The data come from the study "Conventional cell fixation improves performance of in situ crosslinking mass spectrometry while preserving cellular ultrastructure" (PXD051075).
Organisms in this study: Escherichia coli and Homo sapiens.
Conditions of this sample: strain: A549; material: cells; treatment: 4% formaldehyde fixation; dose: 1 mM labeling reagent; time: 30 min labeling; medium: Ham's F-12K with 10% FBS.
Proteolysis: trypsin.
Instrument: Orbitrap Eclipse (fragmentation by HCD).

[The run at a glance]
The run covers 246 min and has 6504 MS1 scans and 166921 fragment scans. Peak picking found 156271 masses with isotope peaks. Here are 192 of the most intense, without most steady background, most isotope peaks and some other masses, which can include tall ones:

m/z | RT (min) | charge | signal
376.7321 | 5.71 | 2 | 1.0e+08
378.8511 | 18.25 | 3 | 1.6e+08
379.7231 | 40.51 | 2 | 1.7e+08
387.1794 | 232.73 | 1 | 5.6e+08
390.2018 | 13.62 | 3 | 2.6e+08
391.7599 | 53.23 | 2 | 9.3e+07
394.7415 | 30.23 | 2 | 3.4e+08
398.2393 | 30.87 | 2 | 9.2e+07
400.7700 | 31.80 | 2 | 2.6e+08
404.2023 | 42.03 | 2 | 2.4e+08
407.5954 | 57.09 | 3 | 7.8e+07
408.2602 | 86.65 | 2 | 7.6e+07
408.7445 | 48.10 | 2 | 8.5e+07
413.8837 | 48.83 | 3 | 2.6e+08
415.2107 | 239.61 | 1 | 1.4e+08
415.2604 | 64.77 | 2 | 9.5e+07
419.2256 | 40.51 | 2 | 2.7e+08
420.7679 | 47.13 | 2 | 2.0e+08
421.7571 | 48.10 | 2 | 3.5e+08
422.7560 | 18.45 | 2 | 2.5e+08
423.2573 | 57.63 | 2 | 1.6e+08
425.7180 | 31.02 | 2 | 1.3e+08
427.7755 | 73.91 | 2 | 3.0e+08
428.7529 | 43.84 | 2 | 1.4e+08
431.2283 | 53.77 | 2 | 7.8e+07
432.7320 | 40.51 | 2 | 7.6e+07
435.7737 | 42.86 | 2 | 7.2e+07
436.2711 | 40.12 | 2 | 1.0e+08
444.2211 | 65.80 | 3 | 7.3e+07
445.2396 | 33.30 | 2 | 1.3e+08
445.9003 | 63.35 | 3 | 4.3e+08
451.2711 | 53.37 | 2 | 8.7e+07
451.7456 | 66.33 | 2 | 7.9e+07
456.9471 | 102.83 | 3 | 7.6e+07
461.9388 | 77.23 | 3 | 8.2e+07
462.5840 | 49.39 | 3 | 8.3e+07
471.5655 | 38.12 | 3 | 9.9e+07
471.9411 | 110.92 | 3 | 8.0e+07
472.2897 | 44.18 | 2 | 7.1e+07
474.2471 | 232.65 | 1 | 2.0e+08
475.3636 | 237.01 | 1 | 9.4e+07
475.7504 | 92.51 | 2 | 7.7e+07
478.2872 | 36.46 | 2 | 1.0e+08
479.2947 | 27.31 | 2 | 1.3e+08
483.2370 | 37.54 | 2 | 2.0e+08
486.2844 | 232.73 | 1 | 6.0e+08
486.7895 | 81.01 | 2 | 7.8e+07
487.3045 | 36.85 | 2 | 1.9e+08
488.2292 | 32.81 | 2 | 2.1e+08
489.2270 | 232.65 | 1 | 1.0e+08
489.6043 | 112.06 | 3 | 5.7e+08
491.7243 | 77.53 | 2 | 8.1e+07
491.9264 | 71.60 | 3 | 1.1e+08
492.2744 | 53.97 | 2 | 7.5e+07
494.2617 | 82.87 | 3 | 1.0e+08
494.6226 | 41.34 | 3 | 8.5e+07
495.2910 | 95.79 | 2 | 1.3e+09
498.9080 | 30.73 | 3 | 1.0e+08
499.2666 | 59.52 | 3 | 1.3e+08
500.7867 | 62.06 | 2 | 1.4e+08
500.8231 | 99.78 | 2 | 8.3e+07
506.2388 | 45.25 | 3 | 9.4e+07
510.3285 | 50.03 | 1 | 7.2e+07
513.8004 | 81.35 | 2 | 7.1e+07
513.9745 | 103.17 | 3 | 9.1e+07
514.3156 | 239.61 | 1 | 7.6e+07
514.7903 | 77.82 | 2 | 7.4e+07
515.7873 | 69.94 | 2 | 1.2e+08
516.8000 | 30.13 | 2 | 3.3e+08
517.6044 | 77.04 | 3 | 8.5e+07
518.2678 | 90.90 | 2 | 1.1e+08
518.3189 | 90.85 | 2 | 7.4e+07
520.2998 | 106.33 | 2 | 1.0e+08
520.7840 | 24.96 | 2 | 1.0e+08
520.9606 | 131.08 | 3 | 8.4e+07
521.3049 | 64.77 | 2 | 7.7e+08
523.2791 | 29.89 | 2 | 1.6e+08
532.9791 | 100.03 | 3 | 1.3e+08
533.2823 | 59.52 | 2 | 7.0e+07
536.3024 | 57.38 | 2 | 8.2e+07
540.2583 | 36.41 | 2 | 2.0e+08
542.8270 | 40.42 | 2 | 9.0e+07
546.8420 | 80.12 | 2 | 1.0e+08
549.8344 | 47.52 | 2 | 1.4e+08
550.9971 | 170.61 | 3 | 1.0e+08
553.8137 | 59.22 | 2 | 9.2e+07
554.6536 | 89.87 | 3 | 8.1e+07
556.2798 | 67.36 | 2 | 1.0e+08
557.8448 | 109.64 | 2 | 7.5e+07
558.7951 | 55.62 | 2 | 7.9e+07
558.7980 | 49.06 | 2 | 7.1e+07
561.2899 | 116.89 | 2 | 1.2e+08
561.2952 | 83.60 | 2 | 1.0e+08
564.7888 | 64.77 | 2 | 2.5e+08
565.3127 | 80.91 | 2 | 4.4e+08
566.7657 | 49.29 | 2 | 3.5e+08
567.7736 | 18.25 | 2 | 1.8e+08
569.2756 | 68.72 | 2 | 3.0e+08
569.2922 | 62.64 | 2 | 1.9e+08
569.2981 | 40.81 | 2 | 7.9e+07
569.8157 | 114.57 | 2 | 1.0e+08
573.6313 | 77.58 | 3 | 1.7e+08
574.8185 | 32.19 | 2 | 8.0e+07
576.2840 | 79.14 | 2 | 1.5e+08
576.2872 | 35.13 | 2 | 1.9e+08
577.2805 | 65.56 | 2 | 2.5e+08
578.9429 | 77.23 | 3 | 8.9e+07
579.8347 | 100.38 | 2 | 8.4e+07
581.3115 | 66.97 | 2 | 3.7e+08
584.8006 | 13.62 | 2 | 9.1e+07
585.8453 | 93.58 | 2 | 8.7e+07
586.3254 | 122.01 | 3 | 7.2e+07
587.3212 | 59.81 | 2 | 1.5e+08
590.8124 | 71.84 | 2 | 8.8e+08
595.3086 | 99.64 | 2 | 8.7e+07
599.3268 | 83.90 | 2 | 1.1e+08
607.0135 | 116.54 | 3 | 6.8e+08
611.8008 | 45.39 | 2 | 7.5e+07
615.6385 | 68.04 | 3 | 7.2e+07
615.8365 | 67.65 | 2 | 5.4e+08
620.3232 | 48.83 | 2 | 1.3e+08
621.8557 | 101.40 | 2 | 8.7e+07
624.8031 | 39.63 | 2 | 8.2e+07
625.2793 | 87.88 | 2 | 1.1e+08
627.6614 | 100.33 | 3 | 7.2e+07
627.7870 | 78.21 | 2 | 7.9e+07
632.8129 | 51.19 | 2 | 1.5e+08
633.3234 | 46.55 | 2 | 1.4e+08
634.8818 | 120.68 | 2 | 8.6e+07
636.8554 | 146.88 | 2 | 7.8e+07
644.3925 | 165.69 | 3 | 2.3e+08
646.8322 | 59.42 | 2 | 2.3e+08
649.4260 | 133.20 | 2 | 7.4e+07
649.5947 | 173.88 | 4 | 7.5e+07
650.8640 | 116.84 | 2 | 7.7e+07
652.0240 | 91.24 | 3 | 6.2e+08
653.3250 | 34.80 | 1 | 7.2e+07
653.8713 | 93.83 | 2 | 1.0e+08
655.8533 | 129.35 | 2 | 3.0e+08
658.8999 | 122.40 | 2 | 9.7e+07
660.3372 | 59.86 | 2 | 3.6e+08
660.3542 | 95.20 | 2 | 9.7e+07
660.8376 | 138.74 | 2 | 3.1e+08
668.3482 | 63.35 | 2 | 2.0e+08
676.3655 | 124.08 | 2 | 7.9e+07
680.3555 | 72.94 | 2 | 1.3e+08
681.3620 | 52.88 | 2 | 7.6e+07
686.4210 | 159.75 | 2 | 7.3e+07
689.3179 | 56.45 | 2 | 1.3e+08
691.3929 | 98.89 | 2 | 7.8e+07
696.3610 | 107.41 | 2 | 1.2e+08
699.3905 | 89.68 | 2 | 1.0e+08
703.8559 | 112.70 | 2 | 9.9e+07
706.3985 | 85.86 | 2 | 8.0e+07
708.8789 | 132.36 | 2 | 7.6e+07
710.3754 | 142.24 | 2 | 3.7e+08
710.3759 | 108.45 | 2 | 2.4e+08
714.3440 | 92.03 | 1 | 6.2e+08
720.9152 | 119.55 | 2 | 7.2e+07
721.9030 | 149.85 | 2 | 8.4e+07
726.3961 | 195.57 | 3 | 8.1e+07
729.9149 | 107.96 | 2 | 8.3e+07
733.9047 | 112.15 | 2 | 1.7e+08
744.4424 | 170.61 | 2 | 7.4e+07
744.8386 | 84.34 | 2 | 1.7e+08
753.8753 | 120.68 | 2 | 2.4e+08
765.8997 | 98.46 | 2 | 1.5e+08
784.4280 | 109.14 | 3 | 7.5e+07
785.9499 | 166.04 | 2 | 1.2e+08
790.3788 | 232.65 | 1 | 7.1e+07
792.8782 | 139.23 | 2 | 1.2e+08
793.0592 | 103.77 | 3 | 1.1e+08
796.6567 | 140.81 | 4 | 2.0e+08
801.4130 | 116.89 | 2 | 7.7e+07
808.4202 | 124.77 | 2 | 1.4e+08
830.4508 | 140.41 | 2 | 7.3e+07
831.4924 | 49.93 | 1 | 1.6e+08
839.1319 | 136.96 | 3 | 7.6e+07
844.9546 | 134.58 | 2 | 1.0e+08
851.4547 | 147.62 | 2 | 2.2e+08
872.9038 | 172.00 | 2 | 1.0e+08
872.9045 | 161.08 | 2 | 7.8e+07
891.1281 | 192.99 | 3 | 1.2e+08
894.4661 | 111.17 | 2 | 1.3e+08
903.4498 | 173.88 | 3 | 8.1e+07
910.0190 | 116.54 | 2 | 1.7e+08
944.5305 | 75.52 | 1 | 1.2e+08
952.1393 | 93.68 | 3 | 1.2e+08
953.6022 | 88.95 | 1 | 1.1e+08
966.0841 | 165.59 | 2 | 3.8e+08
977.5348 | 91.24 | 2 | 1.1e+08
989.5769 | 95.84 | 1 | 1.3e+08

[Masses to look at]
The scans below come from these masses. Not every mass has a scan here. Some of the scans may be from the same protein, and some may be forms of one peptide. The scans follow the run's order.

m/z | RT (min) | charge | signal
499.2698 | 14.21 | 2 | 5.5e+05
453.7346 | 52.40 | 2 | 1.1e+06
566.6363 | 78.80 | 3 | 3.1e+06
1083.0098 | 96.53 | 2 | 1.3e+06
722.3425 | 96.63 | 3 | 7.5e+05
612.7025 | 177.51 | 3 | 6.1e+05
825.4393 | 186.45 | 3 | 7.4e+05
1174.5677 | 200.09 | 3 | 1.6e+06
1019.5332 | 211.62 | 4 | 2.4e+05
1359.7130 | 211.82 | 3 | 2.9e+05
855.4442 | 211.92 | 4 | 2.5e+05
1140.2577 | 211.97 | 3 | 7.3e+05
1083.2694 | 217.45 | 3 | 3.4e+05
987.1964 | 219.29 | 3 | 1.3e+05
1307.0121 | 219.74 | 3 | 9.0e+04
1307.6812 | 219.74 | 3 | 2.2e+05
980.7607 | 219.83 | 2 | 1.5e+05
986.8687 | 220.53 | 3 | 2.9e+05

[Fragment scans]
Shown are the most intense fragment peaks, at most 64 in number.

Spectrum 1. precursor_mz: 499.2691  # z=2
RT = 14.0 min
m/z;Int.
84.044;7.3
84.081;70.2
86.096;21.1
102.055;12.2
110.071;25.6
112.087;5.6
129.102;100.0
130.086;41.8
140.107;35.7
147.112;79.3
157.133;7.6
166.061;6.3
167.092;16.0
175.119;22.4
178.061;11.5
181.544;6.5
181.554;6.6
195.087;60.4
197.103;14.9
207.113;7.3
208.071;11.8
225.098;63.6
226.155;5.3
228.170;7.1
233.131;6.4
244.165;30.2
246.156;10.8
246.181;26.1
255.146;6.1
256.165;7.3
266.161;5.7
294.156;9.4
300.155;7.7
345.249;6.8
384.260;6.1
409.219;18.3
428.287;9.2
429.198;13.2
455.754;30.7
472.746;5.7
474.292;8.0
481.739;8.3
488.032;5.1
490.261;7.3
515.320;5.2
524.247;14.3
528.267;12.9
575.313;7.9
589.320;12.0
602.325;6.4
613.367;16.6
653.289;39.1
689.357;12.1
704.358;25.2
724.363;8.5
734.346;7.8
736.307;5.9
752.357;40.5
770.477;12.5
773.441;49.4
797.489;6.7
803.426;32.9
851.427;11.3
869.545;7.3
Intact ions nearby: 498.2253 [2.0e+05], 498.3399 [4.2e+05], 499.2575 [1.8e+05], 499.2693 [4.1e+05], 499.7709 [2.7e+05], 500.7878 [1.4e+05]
Best hit: SHK(+56.03)DEVVK - strong, 90%
Ion assignments: 129.102 -> y1-H2O | 147.112 -> y1 | 84.081 -> Imm-K-NH3 | 225.098 -> b2 | 773.441 -> y6 | 130.086 -> y1-NH3 | 752.357 -> b6 | 653.289 -> b5 | 455.754 -> y7 2+ | 246.181 -> y2 | 110.071 -> Imm-H | 409.219 -> b3 | 197.103 -> a2 | 524.247 -> b4 | 429.198 -> K(+56.03)DE internal | 528.267 -> K(+56.03)DEV internal | 102.055 -> Imm-E | 589.320 -> y5 | 851.427 -> b7 | 724.363 -> a6 | 474.292 -> y4 | 734.346 -> b6-H2O | 300.155 -> K(+56.03)D internal | 490.261 -> p-H2O 2+ | 84.044 -> Imm-E-H2O | 228.170 -> y2-H2O | 345.249 -> y3

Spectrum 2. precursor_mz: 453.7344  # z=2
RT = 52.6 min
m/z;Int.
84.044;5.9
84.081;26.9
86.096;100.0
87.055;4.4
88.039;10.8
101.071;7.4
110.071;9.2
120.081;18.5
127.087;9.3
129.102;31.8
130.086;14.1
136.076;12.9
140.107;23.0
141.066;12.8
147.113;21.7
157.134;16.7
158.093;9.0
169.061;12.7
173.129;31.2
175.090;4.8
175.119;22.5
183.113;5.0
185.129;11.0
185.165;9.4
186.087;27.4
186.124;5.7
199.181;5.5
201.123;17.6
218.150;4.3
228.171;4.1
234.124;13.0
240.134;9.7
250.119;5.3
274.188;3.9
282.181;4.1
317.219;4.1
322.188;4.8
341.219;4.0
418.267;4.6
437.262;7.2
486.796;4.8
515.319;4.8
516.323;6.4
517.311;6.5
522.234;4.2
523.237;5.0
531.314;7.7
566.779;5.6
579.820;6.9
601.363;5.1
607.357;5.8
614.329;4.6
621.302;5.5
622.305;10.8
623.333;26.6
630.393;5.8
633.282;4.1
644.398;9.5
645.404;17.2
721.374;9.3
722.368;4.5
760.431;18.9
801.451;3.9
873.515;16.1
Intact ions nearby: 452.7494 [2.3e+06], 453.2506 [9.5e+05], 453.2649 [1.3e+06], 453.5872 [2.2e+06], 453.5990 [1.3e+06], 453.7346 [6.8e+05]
Best hit: C(+39.99)RGYLVR - very weak, 35%
Ion assignments: 86.096 -> Imm-L/I | 175.119 -> y1 | 136.076 -> Imm-Y | 158.093 -> y1-NH3 | 607.357 -> y5 | 633.282 -> b5 | 274.188 -> y2

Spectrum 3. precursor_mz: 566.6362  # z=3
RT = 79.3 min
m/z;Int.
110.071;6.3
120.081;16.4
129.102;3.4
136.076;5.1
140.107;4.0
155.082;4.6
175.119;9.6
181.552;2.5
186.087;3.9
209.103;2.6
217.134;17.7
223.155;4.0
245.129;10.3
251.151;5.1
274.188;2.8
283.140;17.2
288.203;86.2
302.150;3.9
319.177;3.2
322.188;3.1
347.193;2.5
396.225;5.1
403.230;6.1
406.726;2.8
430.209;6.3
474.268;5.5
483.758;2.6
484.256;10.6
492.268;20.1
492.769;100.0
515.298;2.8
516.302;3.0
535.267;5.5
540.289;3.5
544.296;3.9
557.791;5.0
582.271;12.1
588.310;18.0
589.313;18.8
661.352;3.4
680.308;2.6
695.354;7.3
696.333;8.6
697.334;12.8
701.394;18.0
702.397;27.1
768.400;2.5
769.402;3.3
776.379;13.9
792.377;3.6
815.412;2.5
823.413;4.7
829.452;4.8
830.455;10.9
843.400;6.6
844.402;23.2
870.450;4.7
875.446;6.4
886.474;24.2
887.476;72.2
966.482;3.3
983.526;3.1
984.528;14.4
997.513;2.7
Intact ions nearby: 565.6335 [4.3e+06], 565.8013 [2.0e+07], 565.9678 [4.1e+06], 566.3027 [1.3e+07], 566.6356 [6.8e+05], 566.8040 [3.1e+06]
Best hit: no reliable match

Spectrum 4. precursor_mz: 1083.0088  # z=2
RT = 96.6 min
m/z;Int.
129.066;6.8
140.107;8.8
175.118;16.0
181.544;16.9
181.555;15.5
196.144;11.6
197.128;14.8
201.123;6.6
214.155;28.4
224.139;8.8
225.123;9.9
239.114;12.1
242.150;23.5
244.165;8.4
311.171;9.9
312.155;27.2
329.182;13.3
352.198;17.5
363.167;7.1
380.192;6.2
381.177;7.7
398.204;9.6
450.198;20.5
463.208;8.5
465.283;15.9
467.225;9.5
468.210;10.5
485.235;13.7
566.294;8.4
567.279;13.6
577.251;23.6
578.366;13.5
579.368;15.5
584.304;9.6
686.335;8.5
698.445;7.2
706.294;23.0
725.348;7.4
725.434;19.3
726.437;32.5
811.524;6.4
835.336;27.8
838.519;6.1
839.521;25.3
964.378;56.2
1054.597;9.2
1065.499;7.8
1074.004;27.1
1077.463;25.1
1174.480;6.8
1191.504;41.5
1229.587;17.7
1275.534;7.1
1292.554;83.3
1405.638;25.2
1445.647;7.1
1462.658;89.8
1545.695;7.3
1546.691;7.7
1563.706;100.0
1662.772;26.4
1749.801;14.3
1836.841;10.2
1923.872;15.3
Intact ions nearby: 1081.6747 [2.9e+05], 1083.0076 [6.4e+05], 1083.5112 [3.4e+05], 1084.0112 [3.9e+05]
Best hit: QLSSSVTGLTNIEEENC(+57.02)QR - very strong, 99%
Ion assignments: 1563.706 -> y13 | 1462.658 -> y12 | 1292.554 -> y10 | 964.378 -> y7 | 1191.504 -> y9 | 214.155 -> a2 | 835.336 -> y6 | 312.155 -> b3-NH3 | 1074.004 -> p-H2O 2+ | 1662.772 -> y14 | 1405.638 -> y11 | 1077.463 -> y8 | 577.251 -> y4 | 242.150 -> b2 | 706.294 -> y5 | 175.118 -> y1 | 1923.872 -> y17 | 1749.801 -> y15 | 485.235 -> b5-H2O | 329.182 -> b3 | 1836.841 -> y16 | 225.123 -> b2-NH3 | 311.171 -> b3-H2O | 584.304 -> b6-H2O | 398.204 -> b4-H2O | 224.139 -> b2-H2O | 463.208 -> y3 | 686.335 -> b7-NH3 | 1546.691 -> y13-NH3 | 1545.695 -> y13-H2O | 1275.534 -> y10-NH3 | 1174.480 -> y9-NH3 | 201.123 -> LS internal

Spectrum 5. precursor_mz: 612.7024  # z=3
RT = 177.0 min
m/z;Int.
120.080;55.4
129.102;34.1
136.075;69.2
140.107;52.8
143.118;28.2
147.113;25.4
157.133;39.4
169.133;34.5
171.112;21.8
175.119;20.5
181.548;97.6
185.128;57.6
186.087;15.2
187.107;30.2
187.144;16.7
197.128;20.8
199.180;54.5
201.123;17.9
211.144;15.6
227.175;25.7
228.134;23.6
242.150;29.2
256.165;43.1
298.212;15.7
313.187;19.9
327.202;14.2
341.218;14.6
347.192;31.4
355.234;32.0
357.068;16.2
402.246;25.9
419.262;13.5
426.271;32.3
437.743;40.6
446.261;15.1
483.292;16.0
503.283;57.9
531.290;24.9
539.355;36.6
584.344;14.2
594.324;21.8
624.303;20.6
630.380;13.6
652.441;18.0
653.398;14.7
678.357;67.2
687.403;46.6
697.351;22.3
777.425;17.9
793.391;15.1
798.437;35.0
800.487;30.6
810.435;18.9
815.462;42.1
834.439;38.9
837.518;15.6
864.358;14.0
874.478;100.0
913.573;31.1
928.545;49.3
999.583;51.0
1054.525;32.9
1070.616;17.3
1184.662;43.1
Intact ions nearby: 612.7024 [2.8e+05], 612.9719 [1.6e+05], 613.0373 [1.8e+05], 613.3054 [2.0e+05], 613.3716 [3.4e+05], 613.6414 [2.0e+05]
Best hit: LAAVALINAAIQK(+56.03)GVAEK - strong, 90%
Ion assignments: 503.283 -> y5 | 185.128 -> b2 | 999.583 -> y9 | 928.545 -> y8 | 687.403 -> y6 | 256.165 -> b3 | 1184.662 -> y11 | 815.462 -> y7 | 157.133 -> a2 | 539.355 -> b6 | 798.437 -> y7-NH3 | 129.102 -> y1-H2O | 426.271 -> b5 | 355.234 -> b4 | 347.192 -> y3 | 242.150 -> AAV internal | 147.113 -> y1 | 228.134 -> GVA internal | 313.187 -> AIQ internal | 652.441 -> b7 | 1070.616 -> y10 | 483.292 -> IQK(+56.03)G internal | 298.212 -> ALI internal | 837.518 -> b9 | 446.261 -> y4 | 341.218 -> LIN internal

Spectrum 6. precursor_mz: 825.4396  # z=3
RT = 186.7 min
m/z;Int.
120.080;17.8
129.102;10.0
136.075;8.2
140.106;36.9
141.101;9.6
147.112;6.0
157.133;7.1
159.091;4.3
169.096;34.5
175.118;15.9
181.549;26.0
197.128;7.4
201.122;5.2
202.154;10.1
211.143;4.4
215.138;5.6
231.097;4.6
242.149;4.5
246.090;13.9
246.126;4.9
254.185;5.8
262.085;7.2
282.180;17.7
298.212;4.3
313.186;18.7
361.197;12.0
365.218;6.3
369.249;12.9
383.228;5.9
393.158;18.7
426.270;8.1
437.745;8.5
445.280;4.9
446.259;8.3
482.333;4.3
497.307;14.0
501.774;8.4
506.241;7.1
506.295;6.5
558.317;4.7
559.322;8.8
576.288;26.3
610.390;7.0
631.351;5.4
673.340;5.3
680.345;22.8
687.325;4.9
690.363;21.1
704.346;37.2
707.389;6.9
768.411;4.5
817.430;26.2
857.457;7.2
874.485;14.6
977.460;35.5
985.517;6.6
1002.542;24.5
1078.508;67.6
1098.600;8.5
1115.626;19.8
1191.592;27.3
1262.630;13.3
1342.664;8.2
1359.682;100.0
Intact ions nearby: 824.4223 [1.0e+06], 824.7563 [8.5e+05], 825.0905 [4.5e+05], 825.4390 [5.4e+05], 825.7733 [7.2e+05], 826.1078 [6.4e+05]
Best hit: MNFLK(+56.03)K(+56.03)QIPAITC(+57.02)IQSQWR - strong, 90%
Ion assignments: 1359.682 -> y11 | 1078.508 -> y8 | 704.346 -> y5 | 977.460 -> y7 | 169.096 -> PA internal | 1191.592 -> y9 | 576.288 -> y4 | 817.430 -> y6 | 1002.542 -> b7 | 680.345 -> y11 2+ | 690.363 -> b5 | 1115.626 -> b8 | 313.186 -> K(+56.03)Q internal | 393.158 -> b3 | 120.080 -> Imm-F | 282.180 -> IPA internal | 175.118 -> y1 | 874.485 -> b6 | 497.307 -> K(+56.03)K(+56.03)Q internal | 246.090 -> b2 | 1262.630 -> y10 | 369.249 -> K(+56.03)K(+56.03) internal | 361.197 -> y2 | 141.101 -> PA-CO internal | 559.322 -> NFLK(+56.03) internal | 437.745 -> b6 2+ | 1098.600 -> b8-NH3 | 501.774 -> b7 2+ | 1342.664 -> y11-NH3 | 426.270 -> K(+56.03)QI internal | 197.128 -> IT-H2O internal | 857.457 -> b6-NH3 | 262.085 -> TC(+57.02) internal | 506.241 -> b4 | 610.390 -> LK(+56.03)K(+56.03)Q internal | 985.517 -> b7-NH3 | 383.228 -> PAIT internal | 215.138 -> IT internal | 673.340 -> b5-NH3 | 445.280 -> FLK(+56.03) internal | 687.325 -> y5-NH3 | 558.317 -> b8 2+ | 242.149 -> QI internal | 211.143 -> IP internal | 159.091 -> Imm-W | 482.333 -> LK(+56.03)K(+56.03) internal | 298.212 -> LK(+56.03) internal

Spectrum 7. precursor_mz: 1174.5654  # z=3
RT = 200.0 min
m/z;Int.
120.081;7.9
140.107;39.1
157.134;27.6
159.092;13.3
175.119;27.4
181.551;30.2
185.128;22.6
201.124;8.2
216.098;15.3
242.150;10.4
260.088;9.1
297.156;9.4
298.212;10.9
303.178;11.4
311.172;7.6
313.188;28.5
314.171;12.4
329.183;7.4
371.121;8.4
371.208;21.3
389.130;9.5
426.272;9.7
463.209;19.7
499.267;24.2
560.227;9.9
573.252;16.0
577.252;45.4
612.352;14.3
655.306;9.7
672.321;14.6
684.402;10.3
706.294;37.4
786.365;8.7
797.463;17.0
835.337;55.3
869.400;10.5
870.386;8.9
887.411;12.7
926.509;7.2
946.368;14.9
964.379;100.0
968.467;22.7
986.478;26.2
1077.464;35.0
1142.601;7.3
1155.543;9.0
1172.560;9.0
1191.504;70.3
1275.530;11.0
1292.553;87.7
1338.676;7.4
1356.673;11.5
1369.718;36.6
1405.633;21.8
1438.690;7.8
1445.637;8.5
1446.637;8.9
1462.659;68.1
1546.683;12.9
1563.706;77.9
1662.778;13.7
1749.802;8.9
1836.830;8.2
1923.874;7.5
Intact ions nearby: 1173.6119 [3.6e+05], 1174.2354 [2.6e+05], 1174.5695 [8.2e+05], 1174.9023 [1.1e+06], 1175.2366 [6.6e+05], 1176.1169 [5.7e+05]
Best hit: ALESGDVNTVWK(+56.03)QLSSSVTGLTNIEEENC(+57.02)QR as its M+1 isotope - strong, 90%
Ion assignments: 964.379 -> y7 | 1292.553 -> y10 | 1563.706 -> y13 | 1191.504 -> y9 | 1462.659 -> y12 | 835.337 -> y6 | 577.252 -> y4 | 706.294 -> y5 | 1077.464 -> y8 | 313.188 -> K(+56.03)Q internal | 157.134 -> a2 | 175.119 -> y1 | 986.478 -> b10 | 499.267 -> WK(+56.03)Q internal | 968.467 -> b10-H2O | 185.128 -> b2 | 1405.633 -> y11 | 371.208 -> WK(+56.03) internal | 463.209 -> y3 | 573.252 -> b6 | 216.098 -> NT internal | 946.368 -> y7-H2O | 672.321 -> b7 | 612.352 -> WK(+56.03)QL internal | 1662.778 -> y14 | 159.092 -> Imm-W | 1546.683 -> y13-NH3 | 887.411 -> b9 | 314.171 -> b3 | 1356.673 -> b12 | 303.178 -> y2 | 1275.530 -> y10-NH3 | 869.400 -> b9-H2O | 242.150 -> QL internal | 560.227 -> y4-NH3 | 426.272 -> K(+56.03)QL internal | 389.130 -> ESGD internal | 260.088 -> SGD internal | 1172.560 -> b11 | 1749.802 -> y15 | 1446.637 -> y12-NH3 isotope | 870.386 -> b9-NH3 | 786.365 -> b8 | 1445.637 -> y12-NH3 | 201.124 -> TV internal | 1836.830 -> y16 | 311.172 -> QLS-H2O internal | 1923.874 -> y17 | 1338.676 -> b12-H2O | 329.183 -> QLS internal

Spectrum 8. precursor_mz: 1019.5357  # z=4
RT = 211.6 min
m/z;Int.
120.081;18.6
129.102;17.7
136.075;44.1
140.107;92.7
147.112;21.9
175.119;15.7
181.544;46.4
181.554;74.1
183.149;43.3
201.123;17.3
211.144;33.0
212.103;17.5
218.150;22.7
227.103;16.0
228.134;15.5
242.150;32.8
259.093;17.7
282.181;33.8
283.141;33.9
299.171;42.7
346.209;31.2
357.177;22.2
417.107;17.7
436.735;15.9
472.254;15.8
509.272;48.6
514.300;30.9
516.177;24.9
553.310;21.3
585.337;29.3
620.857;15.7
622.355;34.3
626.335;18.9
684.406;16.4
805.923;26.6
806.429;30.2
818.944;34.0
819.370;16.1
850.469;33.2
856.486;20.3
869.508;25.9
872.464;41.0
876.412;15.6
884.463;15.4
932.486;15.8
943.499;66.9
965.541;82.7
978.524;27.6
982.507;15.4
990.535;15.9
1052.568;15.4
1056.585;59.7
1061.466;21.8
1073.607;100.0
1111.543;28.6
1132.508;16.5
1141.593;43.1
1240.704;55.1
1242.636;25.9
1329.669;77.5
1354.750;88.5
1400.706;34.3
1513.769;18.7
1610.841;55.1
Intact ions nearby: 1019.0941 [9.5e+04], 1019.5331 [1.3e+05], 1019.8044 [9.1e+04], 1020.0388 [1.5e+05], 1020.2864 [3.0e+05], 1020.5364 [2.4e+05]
Best hit: RIPADTFAALK(+56.03)NPNAMLVNLEEPLASTYQDILYQAK - strong, 90%
Ion assignments: 1354.750 -> b12 | 1329.669 -> y11 | 943.499 -> b9 | 1056.585 -> b10 | 1610.841 -> y14 | 1240.704 -> b11 | 509.272 -> y4 | 136.075 -> Imm-Y | 183.149 -> IP-CO internal | 1141.593 -> y9 | 299.171 -> K(+56.03)N internal | 872.464 -> b8 | 1400.706 -> y12 | 622.355 -> y5 | 818.944 -> b15 2+ | 283.141 -> PNA internal | 282.181 -> IPA internal | 850.469 -> y7 | 211.144 -> IP internal | 346.209 -> y3 | 806.429 -> y14 2+ isotope | 978.524 -> y8 | 805.923 -> y14 2+ | 1242.636 -> y10 | 218.150 -> y2 | 357.177 -> NLE internal | 147.112 -> y1 | 553.310 -> b5 | 626.335 -> PNAMLV internal | 120.081 -> Imm-F | 259.093 -> EE internal | 129.102 -> y1-H2O | 212.103 -> NP internal | 201.123 -> y2-NH3 | 227.103 -> EP internal | 990.535 -> b18 2+ | 436.735 -> b8 2+ | 472.254 -> b9 2+ | 932.486 -> b17-NH3 2+ | 175.119 -> b3-H2O 2+ | 620.857 -> b11 2+ | 228.134 -> NL internal | 982.507 -> y17-H2O 2+ | 884.463 -> b16 2+

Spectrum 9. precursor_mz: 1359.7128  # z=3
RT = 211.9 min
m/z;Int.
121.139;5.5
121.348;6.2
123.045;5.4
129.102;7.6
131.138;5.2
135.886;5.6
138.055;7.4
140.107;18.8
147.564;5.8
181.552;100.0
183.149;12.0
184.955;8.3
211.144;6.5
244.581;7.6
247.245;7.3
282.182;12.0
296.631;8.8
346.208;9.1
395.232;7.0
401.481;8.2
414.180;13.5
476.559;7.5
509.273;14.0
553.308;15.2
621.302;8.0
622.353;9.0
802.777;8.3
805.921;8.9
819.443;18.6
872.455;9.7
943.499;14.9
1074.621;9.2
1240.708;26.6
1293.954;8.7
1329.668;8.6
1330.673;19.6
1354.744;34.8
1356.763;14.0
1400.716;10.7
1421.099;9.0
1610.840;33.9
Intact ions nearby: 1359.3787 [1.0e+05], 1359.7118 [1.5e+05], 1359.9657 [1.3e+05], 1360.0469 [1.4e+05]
Best hit: RIPADTFAALK(+56.03)NPNAMLVNLEEPLASTYQDILYQAK as its M+2 isotope - very weak, 35%
Ion assignments: 1354.744 -> b12 | 1610.840 -> y14 | 1240.708 -> b11 | 1330.673 -> y11 isotope | 553.308 -> b5 | 943.499 -> b9 | 509.273 -> y4 | 414.180 -> PNAM internal | 282.182 -> IPA internal | 1400.716 -> y12 | 872.455 -> b8 | 346.208 -> y3 | 622.353 -> y5 | 805.921 -> y14 2+ | 1329.668 -> y11 | 129.102 -> y1-H2O

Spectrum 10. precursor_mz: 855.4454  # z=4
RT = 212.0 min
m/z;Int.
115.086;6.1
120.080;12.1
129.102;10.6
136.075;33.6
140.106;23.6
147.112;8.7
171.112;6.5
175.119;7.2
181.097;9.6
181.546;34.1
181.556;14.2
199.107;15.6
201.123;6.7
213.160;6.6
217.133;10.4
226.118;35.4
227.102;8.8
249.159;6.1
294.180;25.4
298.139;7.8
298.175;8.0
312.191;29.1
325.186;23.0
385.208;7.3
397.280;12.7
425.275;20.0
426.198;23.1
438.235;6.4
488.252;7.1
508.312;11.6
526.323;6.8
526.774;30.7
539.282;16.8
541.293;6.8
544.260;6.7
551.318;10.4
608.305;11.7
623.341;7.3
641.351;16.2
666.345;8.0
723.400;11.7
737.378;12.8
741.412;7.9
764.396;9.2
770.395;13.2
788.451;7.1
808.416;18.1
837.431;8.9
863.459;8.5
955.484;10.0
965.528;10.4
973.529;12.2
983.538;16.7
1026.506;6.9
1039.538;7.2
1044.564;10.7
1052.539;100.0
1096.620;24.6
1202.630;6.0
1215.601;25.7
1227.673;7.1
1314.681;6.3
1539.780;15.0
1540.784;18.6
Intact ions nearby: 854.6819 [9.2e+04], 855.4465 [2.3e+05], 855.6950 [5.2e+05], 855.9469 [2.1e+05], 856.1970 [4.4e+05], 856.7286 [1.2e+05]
Best hit: GVAEK(+56.03)TVLELMNPEAQLPQVYPFAADLYQK - strong, 85%
Ion assignments: 1052.539 -> y9 | 226.118 -> PQ internal | 136.075 -> Imm-Y | 526.774 -> y9 2+ | 1215.601 -> y10 | 1096.620 -> b10 | 426.198 -> PEAQ internal | 325.186 -> PQV internal | 1540.784 -> y13 isotope | 808.416 -> y7 | 539.282 -> PEAQL internal | 983.538 -> b9 | 199.107 -> PE-CO internal | 1539.780 -> y13 | 770.395 -> y13 2+ | 737.378 -> y6 | 120.080 -> Imm-F | 723.400 -> b7-H2O | 608.305 -> y10 2+ | 129.102 -> a2 | 551.318 -> y4 | 965.528 -> b9-H2O | 955.484 -> y8 | 227.102 -> PE internal | 147.112 -> y1 | 666.345 -> y5 | 741.412 -> b7 | 298.139 -> PEA internal | 385.208 -> AEK(+56.03) internal | 1039.538 -> y18 2+ | 1227.673 -> b11 | 488.252 -> PQVY internal | 541.293 -> b5 | 201.123 -> TV internal | 213.160 -> VL internal | 171.112 -> VA internal | 438.235 -> y3 | 1314.681 -> y11

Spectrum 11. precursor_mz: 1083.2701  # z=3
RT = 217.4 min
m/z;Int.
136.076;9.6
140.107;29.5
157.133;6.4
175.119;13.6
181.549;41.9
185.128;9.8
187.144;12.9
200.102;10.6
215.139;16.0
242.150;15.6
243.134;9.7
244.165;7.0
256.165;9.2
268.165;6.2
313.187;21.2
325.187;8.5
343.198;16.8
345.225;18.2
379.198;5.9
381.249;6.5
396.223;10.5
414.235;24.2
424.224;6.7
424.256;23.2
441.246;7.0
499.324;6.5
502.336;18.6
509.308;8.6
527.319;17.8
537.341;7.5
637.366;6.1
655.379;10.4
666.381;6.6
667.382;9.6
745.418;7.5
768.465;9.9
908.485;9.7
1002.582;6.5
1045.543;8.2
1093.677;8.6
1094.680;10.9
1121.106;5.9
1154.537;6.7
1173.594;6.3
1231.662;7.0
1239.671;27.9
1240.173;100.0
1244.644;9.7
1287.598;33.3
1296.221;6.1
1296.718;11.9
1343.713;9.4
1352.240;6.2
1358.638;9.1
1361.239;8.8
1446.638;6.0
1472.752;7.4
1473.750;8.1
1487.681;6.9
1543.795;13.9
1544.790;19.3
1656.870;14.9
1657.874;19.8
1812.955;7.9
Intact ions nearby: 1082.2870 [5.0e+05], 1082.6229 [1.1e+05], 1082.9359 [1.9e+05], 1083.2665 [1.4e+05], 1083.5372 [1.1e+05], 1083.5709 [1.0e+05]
Best hit: TLQALQIPAAK(+56.03)LEGVLAEVAQHYQDTLIR as its M+2 isotope - strong, 90%
Ion assignments: 1240.173 -> y22 2+ isotope | 1239.671 -> y22 2+ | 414.235 -> b4 | 424.256 -> PAAK(+56.03) internal | 313.187 -> LQA internal | 1657.874 -> y14 isotope | 1544.790 -> y13 isotope | 502.336 -> y4 | 527.319 -> b5 | 343.198 -> b3 | 215.139 -> b2 | 1656.870 -> y14 | 1543.795 -> y13 | 175.119 -> y1 | 187.144 -> a2 | 1296.718 -> y23 2+ isotope | 396.223 -> b4-H2O | 655.379 -> b6 | 768.465 -> b7 | 908.485 -> y7 | 1244.644 -> y10 | 136.076 -> Imm-Y | 667.382 -> PAAK(+56.03)LE internal isotope | 1343.713 -> y11 | 509.308 -> b5-H2O | 325.187 -> b3-H2O | 1045.543 -> y8 | 1473.750 -> y12 isotope | 1812.955 -> y16 | 537.341 -> PAAK(+56.03)L internal | 745.418 -> y6 | 1472.752 -> y12 | 441.246 -> QALQ internal | 666.381 -> PAAK(+56.03)LE internal | 499.324 -> a5 | 1173.594 -> y9 | 637.366 -> b6-H2O | 1296.221 -> y23 2+

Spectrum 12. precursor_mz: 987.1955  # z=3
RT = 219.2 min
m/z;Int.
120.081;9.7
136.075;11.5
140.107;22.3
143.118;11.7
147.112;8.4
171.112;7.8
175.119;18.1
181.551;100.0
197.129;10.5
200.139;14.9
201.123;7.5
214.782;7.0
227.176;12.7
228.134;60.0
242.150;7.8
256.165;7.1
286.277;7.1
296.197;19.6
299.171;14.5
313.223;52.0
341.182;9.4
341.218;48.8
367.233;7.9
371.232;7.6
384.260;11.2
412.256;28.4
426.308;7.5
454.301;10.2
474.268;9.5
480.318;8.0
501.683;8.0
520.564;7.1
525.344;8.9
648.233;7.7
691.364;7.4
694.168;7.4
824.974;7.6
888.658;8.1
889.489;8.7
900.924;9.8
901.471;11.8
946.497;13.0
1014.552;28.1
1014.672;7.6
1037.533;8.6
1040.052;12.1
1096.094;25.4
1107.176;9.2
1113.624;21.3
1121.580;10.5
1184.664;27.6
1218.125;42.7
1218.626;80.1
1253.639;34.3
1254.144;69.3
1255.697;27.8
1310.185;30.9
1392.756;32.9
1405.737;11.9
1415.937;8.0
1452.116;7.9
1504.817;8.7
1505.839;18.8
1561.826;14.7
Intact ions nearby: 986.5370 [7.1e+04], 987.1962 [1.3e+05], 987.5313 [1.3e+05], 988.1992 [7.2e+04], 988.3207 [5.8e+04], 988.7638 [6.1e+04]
Best hit: IGGILAN(+0.98)ELSVDEAALHAAVIAINEAIDR - strong, 95%
Ion assignments: 1218.626 -> y23 2+ isotope | 1254.144 -> y24 2+ isotope | 228.134 -> b3 | 313.223 -> a4 | 341.218 -> b4 | 1218.125 -> y23 2+ | 1253.639 -> y24 2+ | 1392.756 -> y13 | 1310.185 -> y25 2+ | 412.256 -> IAIN internal | 1014.552 -> y9 | 1255.697 -> y12 | 1184.664 -> y11 | 1096.094 -> y21 2+ | 1113.624 -> y10 | 1505.839 -> y14 | 175.119 -> y1 | 200.139 -> a3 | 299.171 -> AIN internal | 946.497 -> y18 2+ | 227.176 -> IL internal | 901.471 -> y8 | 143.118 -> a2 | 454.301 -> b5 | 474.268 -> y4 | 525.344 -> b6 | 242.150 -> AAV internal | 171.112 -> b2 | 201.123 -> LS internal | 426.308 -> a5 | 256.165 -> AAL internal

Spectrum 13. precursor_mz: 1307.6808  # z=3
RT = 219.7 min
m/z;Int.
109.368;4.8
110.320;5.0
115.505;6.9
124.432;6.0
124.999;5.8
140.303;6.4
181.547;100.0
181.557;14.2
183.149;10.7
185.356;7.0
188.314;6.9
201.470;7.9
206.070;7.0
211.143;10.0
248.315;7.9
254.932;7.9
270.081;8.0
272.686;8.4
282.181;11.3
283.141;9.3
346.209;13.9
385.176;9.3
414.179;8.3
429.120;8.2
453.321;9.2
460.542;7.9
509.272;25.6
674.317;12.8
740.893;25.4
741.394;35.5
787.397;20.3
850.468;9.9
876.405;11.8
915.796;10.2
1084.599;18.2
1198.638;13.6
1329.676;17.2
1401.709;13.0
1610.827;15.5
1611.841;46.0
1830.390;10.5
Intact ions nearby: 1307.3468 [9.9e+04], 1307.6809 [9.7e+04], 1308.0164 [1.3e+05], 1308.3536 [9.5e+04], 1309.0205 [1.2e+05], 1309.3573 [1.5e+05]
Best hit: IPADTFAALK(+56.03)NPNAMLVNLEEPLASTYQDILYQAK as its M+2 isotope - weak, 40%
Ion assignments: 1611.841 -> y14 isotope | 741.394 -> b14 2+ isotope | 509.272 -> y4 | 740.893 -> b14 2+ | 787.397 -> b8 | 1084.599 -> b10 | 1329.676 -> y11 | 1610.827 -> y14 | 346.209 -> y3 | 1198.638 -> b11 | 282.181 -> b3 | 183.149 -> a2 | 211.143 -> b2 | 850.468 -> y7 | 283.141 -> PNA internal | 414.179 -> PNAM internal

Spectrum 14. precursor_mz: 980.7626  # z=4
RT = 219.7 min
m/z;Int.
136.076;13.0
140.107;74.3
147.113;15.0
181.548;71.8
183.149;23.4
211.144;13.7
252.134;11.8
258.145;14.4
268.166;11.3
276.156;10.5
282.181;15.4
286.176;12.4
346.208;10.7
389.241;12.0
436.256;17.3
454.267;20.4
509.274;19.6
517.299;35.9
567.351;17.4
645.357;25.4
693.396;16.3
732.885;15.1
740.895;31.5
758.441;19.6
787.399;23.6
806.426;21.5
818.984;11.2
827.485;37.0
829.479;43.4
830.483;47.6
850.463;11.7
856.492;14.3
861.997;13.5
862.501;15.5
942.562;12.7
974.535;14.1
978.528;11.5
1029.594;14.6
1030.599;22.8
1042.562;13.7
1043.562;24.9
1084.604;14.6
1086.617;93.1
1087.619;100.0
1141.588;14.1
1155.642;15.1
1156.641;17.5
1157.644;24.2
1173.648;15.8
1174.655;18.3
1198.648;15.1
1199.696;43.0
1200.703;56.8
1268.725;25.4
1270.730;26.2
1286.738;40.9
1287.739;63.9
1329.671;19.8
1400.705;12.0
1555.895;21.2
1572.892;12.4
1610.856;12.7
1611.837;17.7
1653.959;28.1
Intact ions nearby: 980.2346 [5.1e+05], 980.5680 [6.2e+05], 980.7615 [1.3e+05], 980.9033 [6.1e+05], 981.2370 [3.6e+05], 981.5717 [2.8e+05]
Best hit: IPADTFAALK(+56.03)NPNAMLVNLEEPLASTYQDILYQAK as its M+1 isotope - weak, 40%
Ion assignments: 740.895 -> b14 2+ | 787.399 -> b8 | 183.149 -> a2 | 1329.671 -> y11 | 509.274 -> y4 | 1611.837 -> b15 | 282.181 -> b3 | 1198.648 -> b11 | 147.113 -> y1 | 1084.604 -> b10 | 1141.588 -> y9 | 211.144 -> b2 | 136.076 -> Imm-Y | 1610.856 -> y14 | 1400.705 -> y12 | 850.463 -> y7 | 978.528 -> y8 | 346.208 -> y3

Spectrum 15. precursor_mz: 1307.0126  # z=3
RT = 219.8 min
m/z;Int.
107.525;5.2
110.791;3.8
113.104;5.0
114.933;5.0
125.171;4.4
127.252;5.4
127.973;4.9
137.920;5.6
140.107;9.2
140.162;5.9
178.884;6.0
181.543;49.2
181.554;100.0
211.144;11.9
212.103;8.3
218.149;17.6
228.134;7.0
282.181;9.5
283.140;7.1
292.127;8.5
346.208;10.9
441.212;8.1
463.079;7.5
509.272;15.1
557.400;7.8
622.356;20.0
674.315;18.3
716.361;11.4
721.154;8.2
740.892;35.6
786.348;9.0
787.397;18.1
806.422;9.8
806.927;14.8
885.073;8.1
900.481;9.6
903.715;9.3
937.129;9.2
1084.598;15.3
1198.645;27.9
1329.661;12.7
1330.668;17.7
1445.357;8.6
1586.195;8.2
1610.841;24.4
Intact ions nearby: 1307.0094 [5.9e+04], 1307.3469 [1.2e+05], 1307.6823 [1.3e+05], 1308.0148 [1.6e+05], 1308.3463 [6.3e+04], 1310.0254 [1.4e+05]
Best hit: IPADTFAALK(+56.03)NPNAMLVNLEEPLASTYQDILYQAK - weak, 40%
Ion assignments: 740.892 -> b14 2+ | 1198.645 -> b11 | 1610.841 -> y14 | 622.356 -> y5 | 787.397 -> b8 | 1330.668 -> y11 isotope | 218.149 -> y2 | 1084.598 -> b10 | 509.272 -> y4 | 1329.661 -> y11 | 211.144 -> b2 | 716.361 -> b7 | 346.208 -> y3 | 900.481 -> b9 | 282.181 -> b3 | 292.127 -> YQ internal | 212.103 -> NP internal | 283.140 -> PNA internal | 228.134 -> NL internal

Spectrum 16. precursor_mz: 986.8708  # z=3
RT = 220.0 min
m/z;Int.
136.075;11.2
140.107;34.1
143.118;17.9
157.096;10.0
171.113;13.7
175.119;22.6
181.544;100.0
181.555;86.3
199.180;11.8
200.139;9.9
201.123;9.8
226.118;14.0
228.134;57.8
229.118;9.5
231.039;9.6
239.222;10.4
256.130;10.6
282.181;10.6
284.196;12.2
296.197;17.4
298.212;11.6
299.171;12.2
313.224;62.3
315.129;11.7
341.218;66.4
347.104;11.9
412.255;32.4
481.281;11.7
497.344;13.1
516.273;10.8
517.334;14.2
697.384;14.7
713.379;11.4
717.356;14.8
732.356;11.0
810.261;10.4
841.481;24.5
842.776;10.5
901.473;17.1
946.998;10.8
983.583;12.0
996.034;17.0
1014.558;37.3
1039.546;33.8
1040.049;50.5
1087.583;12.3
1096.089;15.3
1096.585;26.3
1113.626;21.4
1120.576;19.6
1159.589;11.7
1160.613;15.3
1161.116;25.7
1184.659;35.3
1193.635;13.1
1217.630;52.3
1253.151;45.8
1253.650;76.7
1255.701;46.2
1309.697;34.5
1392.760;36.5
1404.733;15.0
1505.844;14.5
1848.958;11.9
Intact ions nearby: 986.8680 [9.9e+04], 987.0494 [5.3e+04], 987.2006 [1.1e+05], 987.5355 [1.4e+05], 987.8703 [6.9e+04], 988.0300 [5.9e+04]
Relative to scan 12, the neutral mass is about 0.97 Da lighter. Shared peaks include that scan's y8, y9, y10, y11, y12, y13, y14 and y21 2+. Moved by the same mass, divided by the ion's charge: that scan's y23 2+ to 1217.630, y24 2+ to 1253.151, y25 2+ to 1309.697.
Best hit: IGGILANELSVDEAALHAAVIAINEAIDR - very strong, 99%
Ion assignments: 1253.650 -> y24 2+ isotope | 341.218 -> b4 | 313.224 -> a4 | 228.134 -> b3 | 1217.630 -> y23 2+ | 1040.049 -> y20 2+ isotope | 1255.701 -> y12 | 1253.151 -> y24 2+ | 1014.558 -> y9 | 1392.760 -> y13 | 1184.659 -> y11 | 1309.697 -> y25 2+ | 1039.546 -> y20 2+ | 412.255 -> ILAN internal | 1096.585 -> y21 2+ isotope | 1161.116 -> y22 2+ isotope | 175.119 -> y1 | 1113.626 -> y10 | 143.118 -> a2 | 901.473 -> y8 | 996.034 -> y19 2+ | 1160.613 -> y22 2+ | 1096.089 -> y21 2+ | 717.356 -> y6 | 1505.844 -> y14 | 171.113 -> b2 | 1087.583 -> y21-NH3 2+ | 284.196 -> GIL internal | 299.171 -> LAN internal | 315.129 -> ANE internal | 298.212 -> ILA internal | 200.139 -> a3 | 201.123 -> LS internal | 229.118 -> ID internal

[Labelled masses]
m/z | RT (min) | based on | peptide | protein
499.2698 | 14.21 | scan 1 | SHK(+56.03)DEVVK | IQGAP1
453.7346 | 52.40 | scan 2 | C(+39.99)RGYLVR (only a guess) | IQGAP1 (or a close relative), if the peptide is right
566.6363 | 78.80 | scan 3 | unknown | -
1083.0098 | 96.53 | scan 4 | QLSSSVTGLTNIEEENC(+57.02)QR | IQGAP1
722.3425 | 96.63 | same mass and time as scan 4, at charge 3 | QLSSSVTGLTNIEEENC(+57.02)QR | IQGAP1
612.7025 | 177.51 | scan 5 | LAAVALINAAIQK(+56.03)GVAEK | IQGAP1
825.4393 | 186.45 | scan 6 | MNFLK(+56.03)K(+56.03)QIPAITC(+57.02)IQSQWR | IQGAP1
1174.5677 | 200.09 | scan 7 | ALESGDVNTVWK(+56.03)QLSSSVTGLTNIEEENC(+57.02)QR as its M+1 isotope | IQGAP1
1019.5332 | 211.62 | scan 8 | RIPADTFAALK(+56.03)NPNAMLVNLEEPLASTYQDILYQAK | IQGAP1
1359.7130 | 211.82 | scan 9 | RIPADTFAALK(+56.03)NPNAMLVNLEEPLASTYQDILYQAK as its M+2 isotope (only a guess) | IQGAP1, if the peptide is right
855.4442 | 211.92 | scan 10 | GVAEK(+56.03)TVLELMNPEAQLPQVYPFAADLYQK | IQGAP1
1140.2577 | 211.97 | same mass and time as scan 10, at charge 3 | GVAEK(+56.03)TVLELMNPEAQLPQVYPFAADLYQK | IQGAP1
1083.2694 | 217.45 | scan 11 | TLQALQIPAAK(+56.03)LEGVLAEVAQHYQDTLIR as its M+2 isotope | IQGAP1
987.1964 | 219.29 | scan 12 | IGGILAN(+0.98)ELSVDEAALHAAVIAINEAIDR | IQGAP1
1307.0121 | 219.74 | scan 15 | IPADTFAALK(+56.03)NPNAMLVNLEEPLASTYQDILYQAK (only a guess) | IQGAP1, if the peptide is right
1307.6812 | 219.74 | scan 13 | IPADTFAALK(+56.03)NPNAMLVNLEEPLASTYQDILYQAK as its M+2 isotope (only a guess) | IQGAP1, if the peptide is right
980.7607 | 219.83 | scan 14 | IPADTFAALK(+56.03)NPNAMLVNLEEPLASTYQDILYQAK as its M+1 isotope (only a guess) | IQGAP1, if the peptide is right
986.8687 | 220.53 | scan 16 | IGGILANELSVDEAALHAAVIAINEAIDR | IQGAP1

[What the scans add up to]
- Scans 1, 4, 5, 6, 7, 8, 10, 11, 12 and 16: 9 peptides of Ras GTPase-activating-like protein IQGAP1 (IQGAP1, P46940). These scans cover residues 202-266, 389-431, 466-496, 557-585, 769-787 and 804-811 of its 1657 residues. Scans 2, 9, 13, 14 and 15 may belong here too.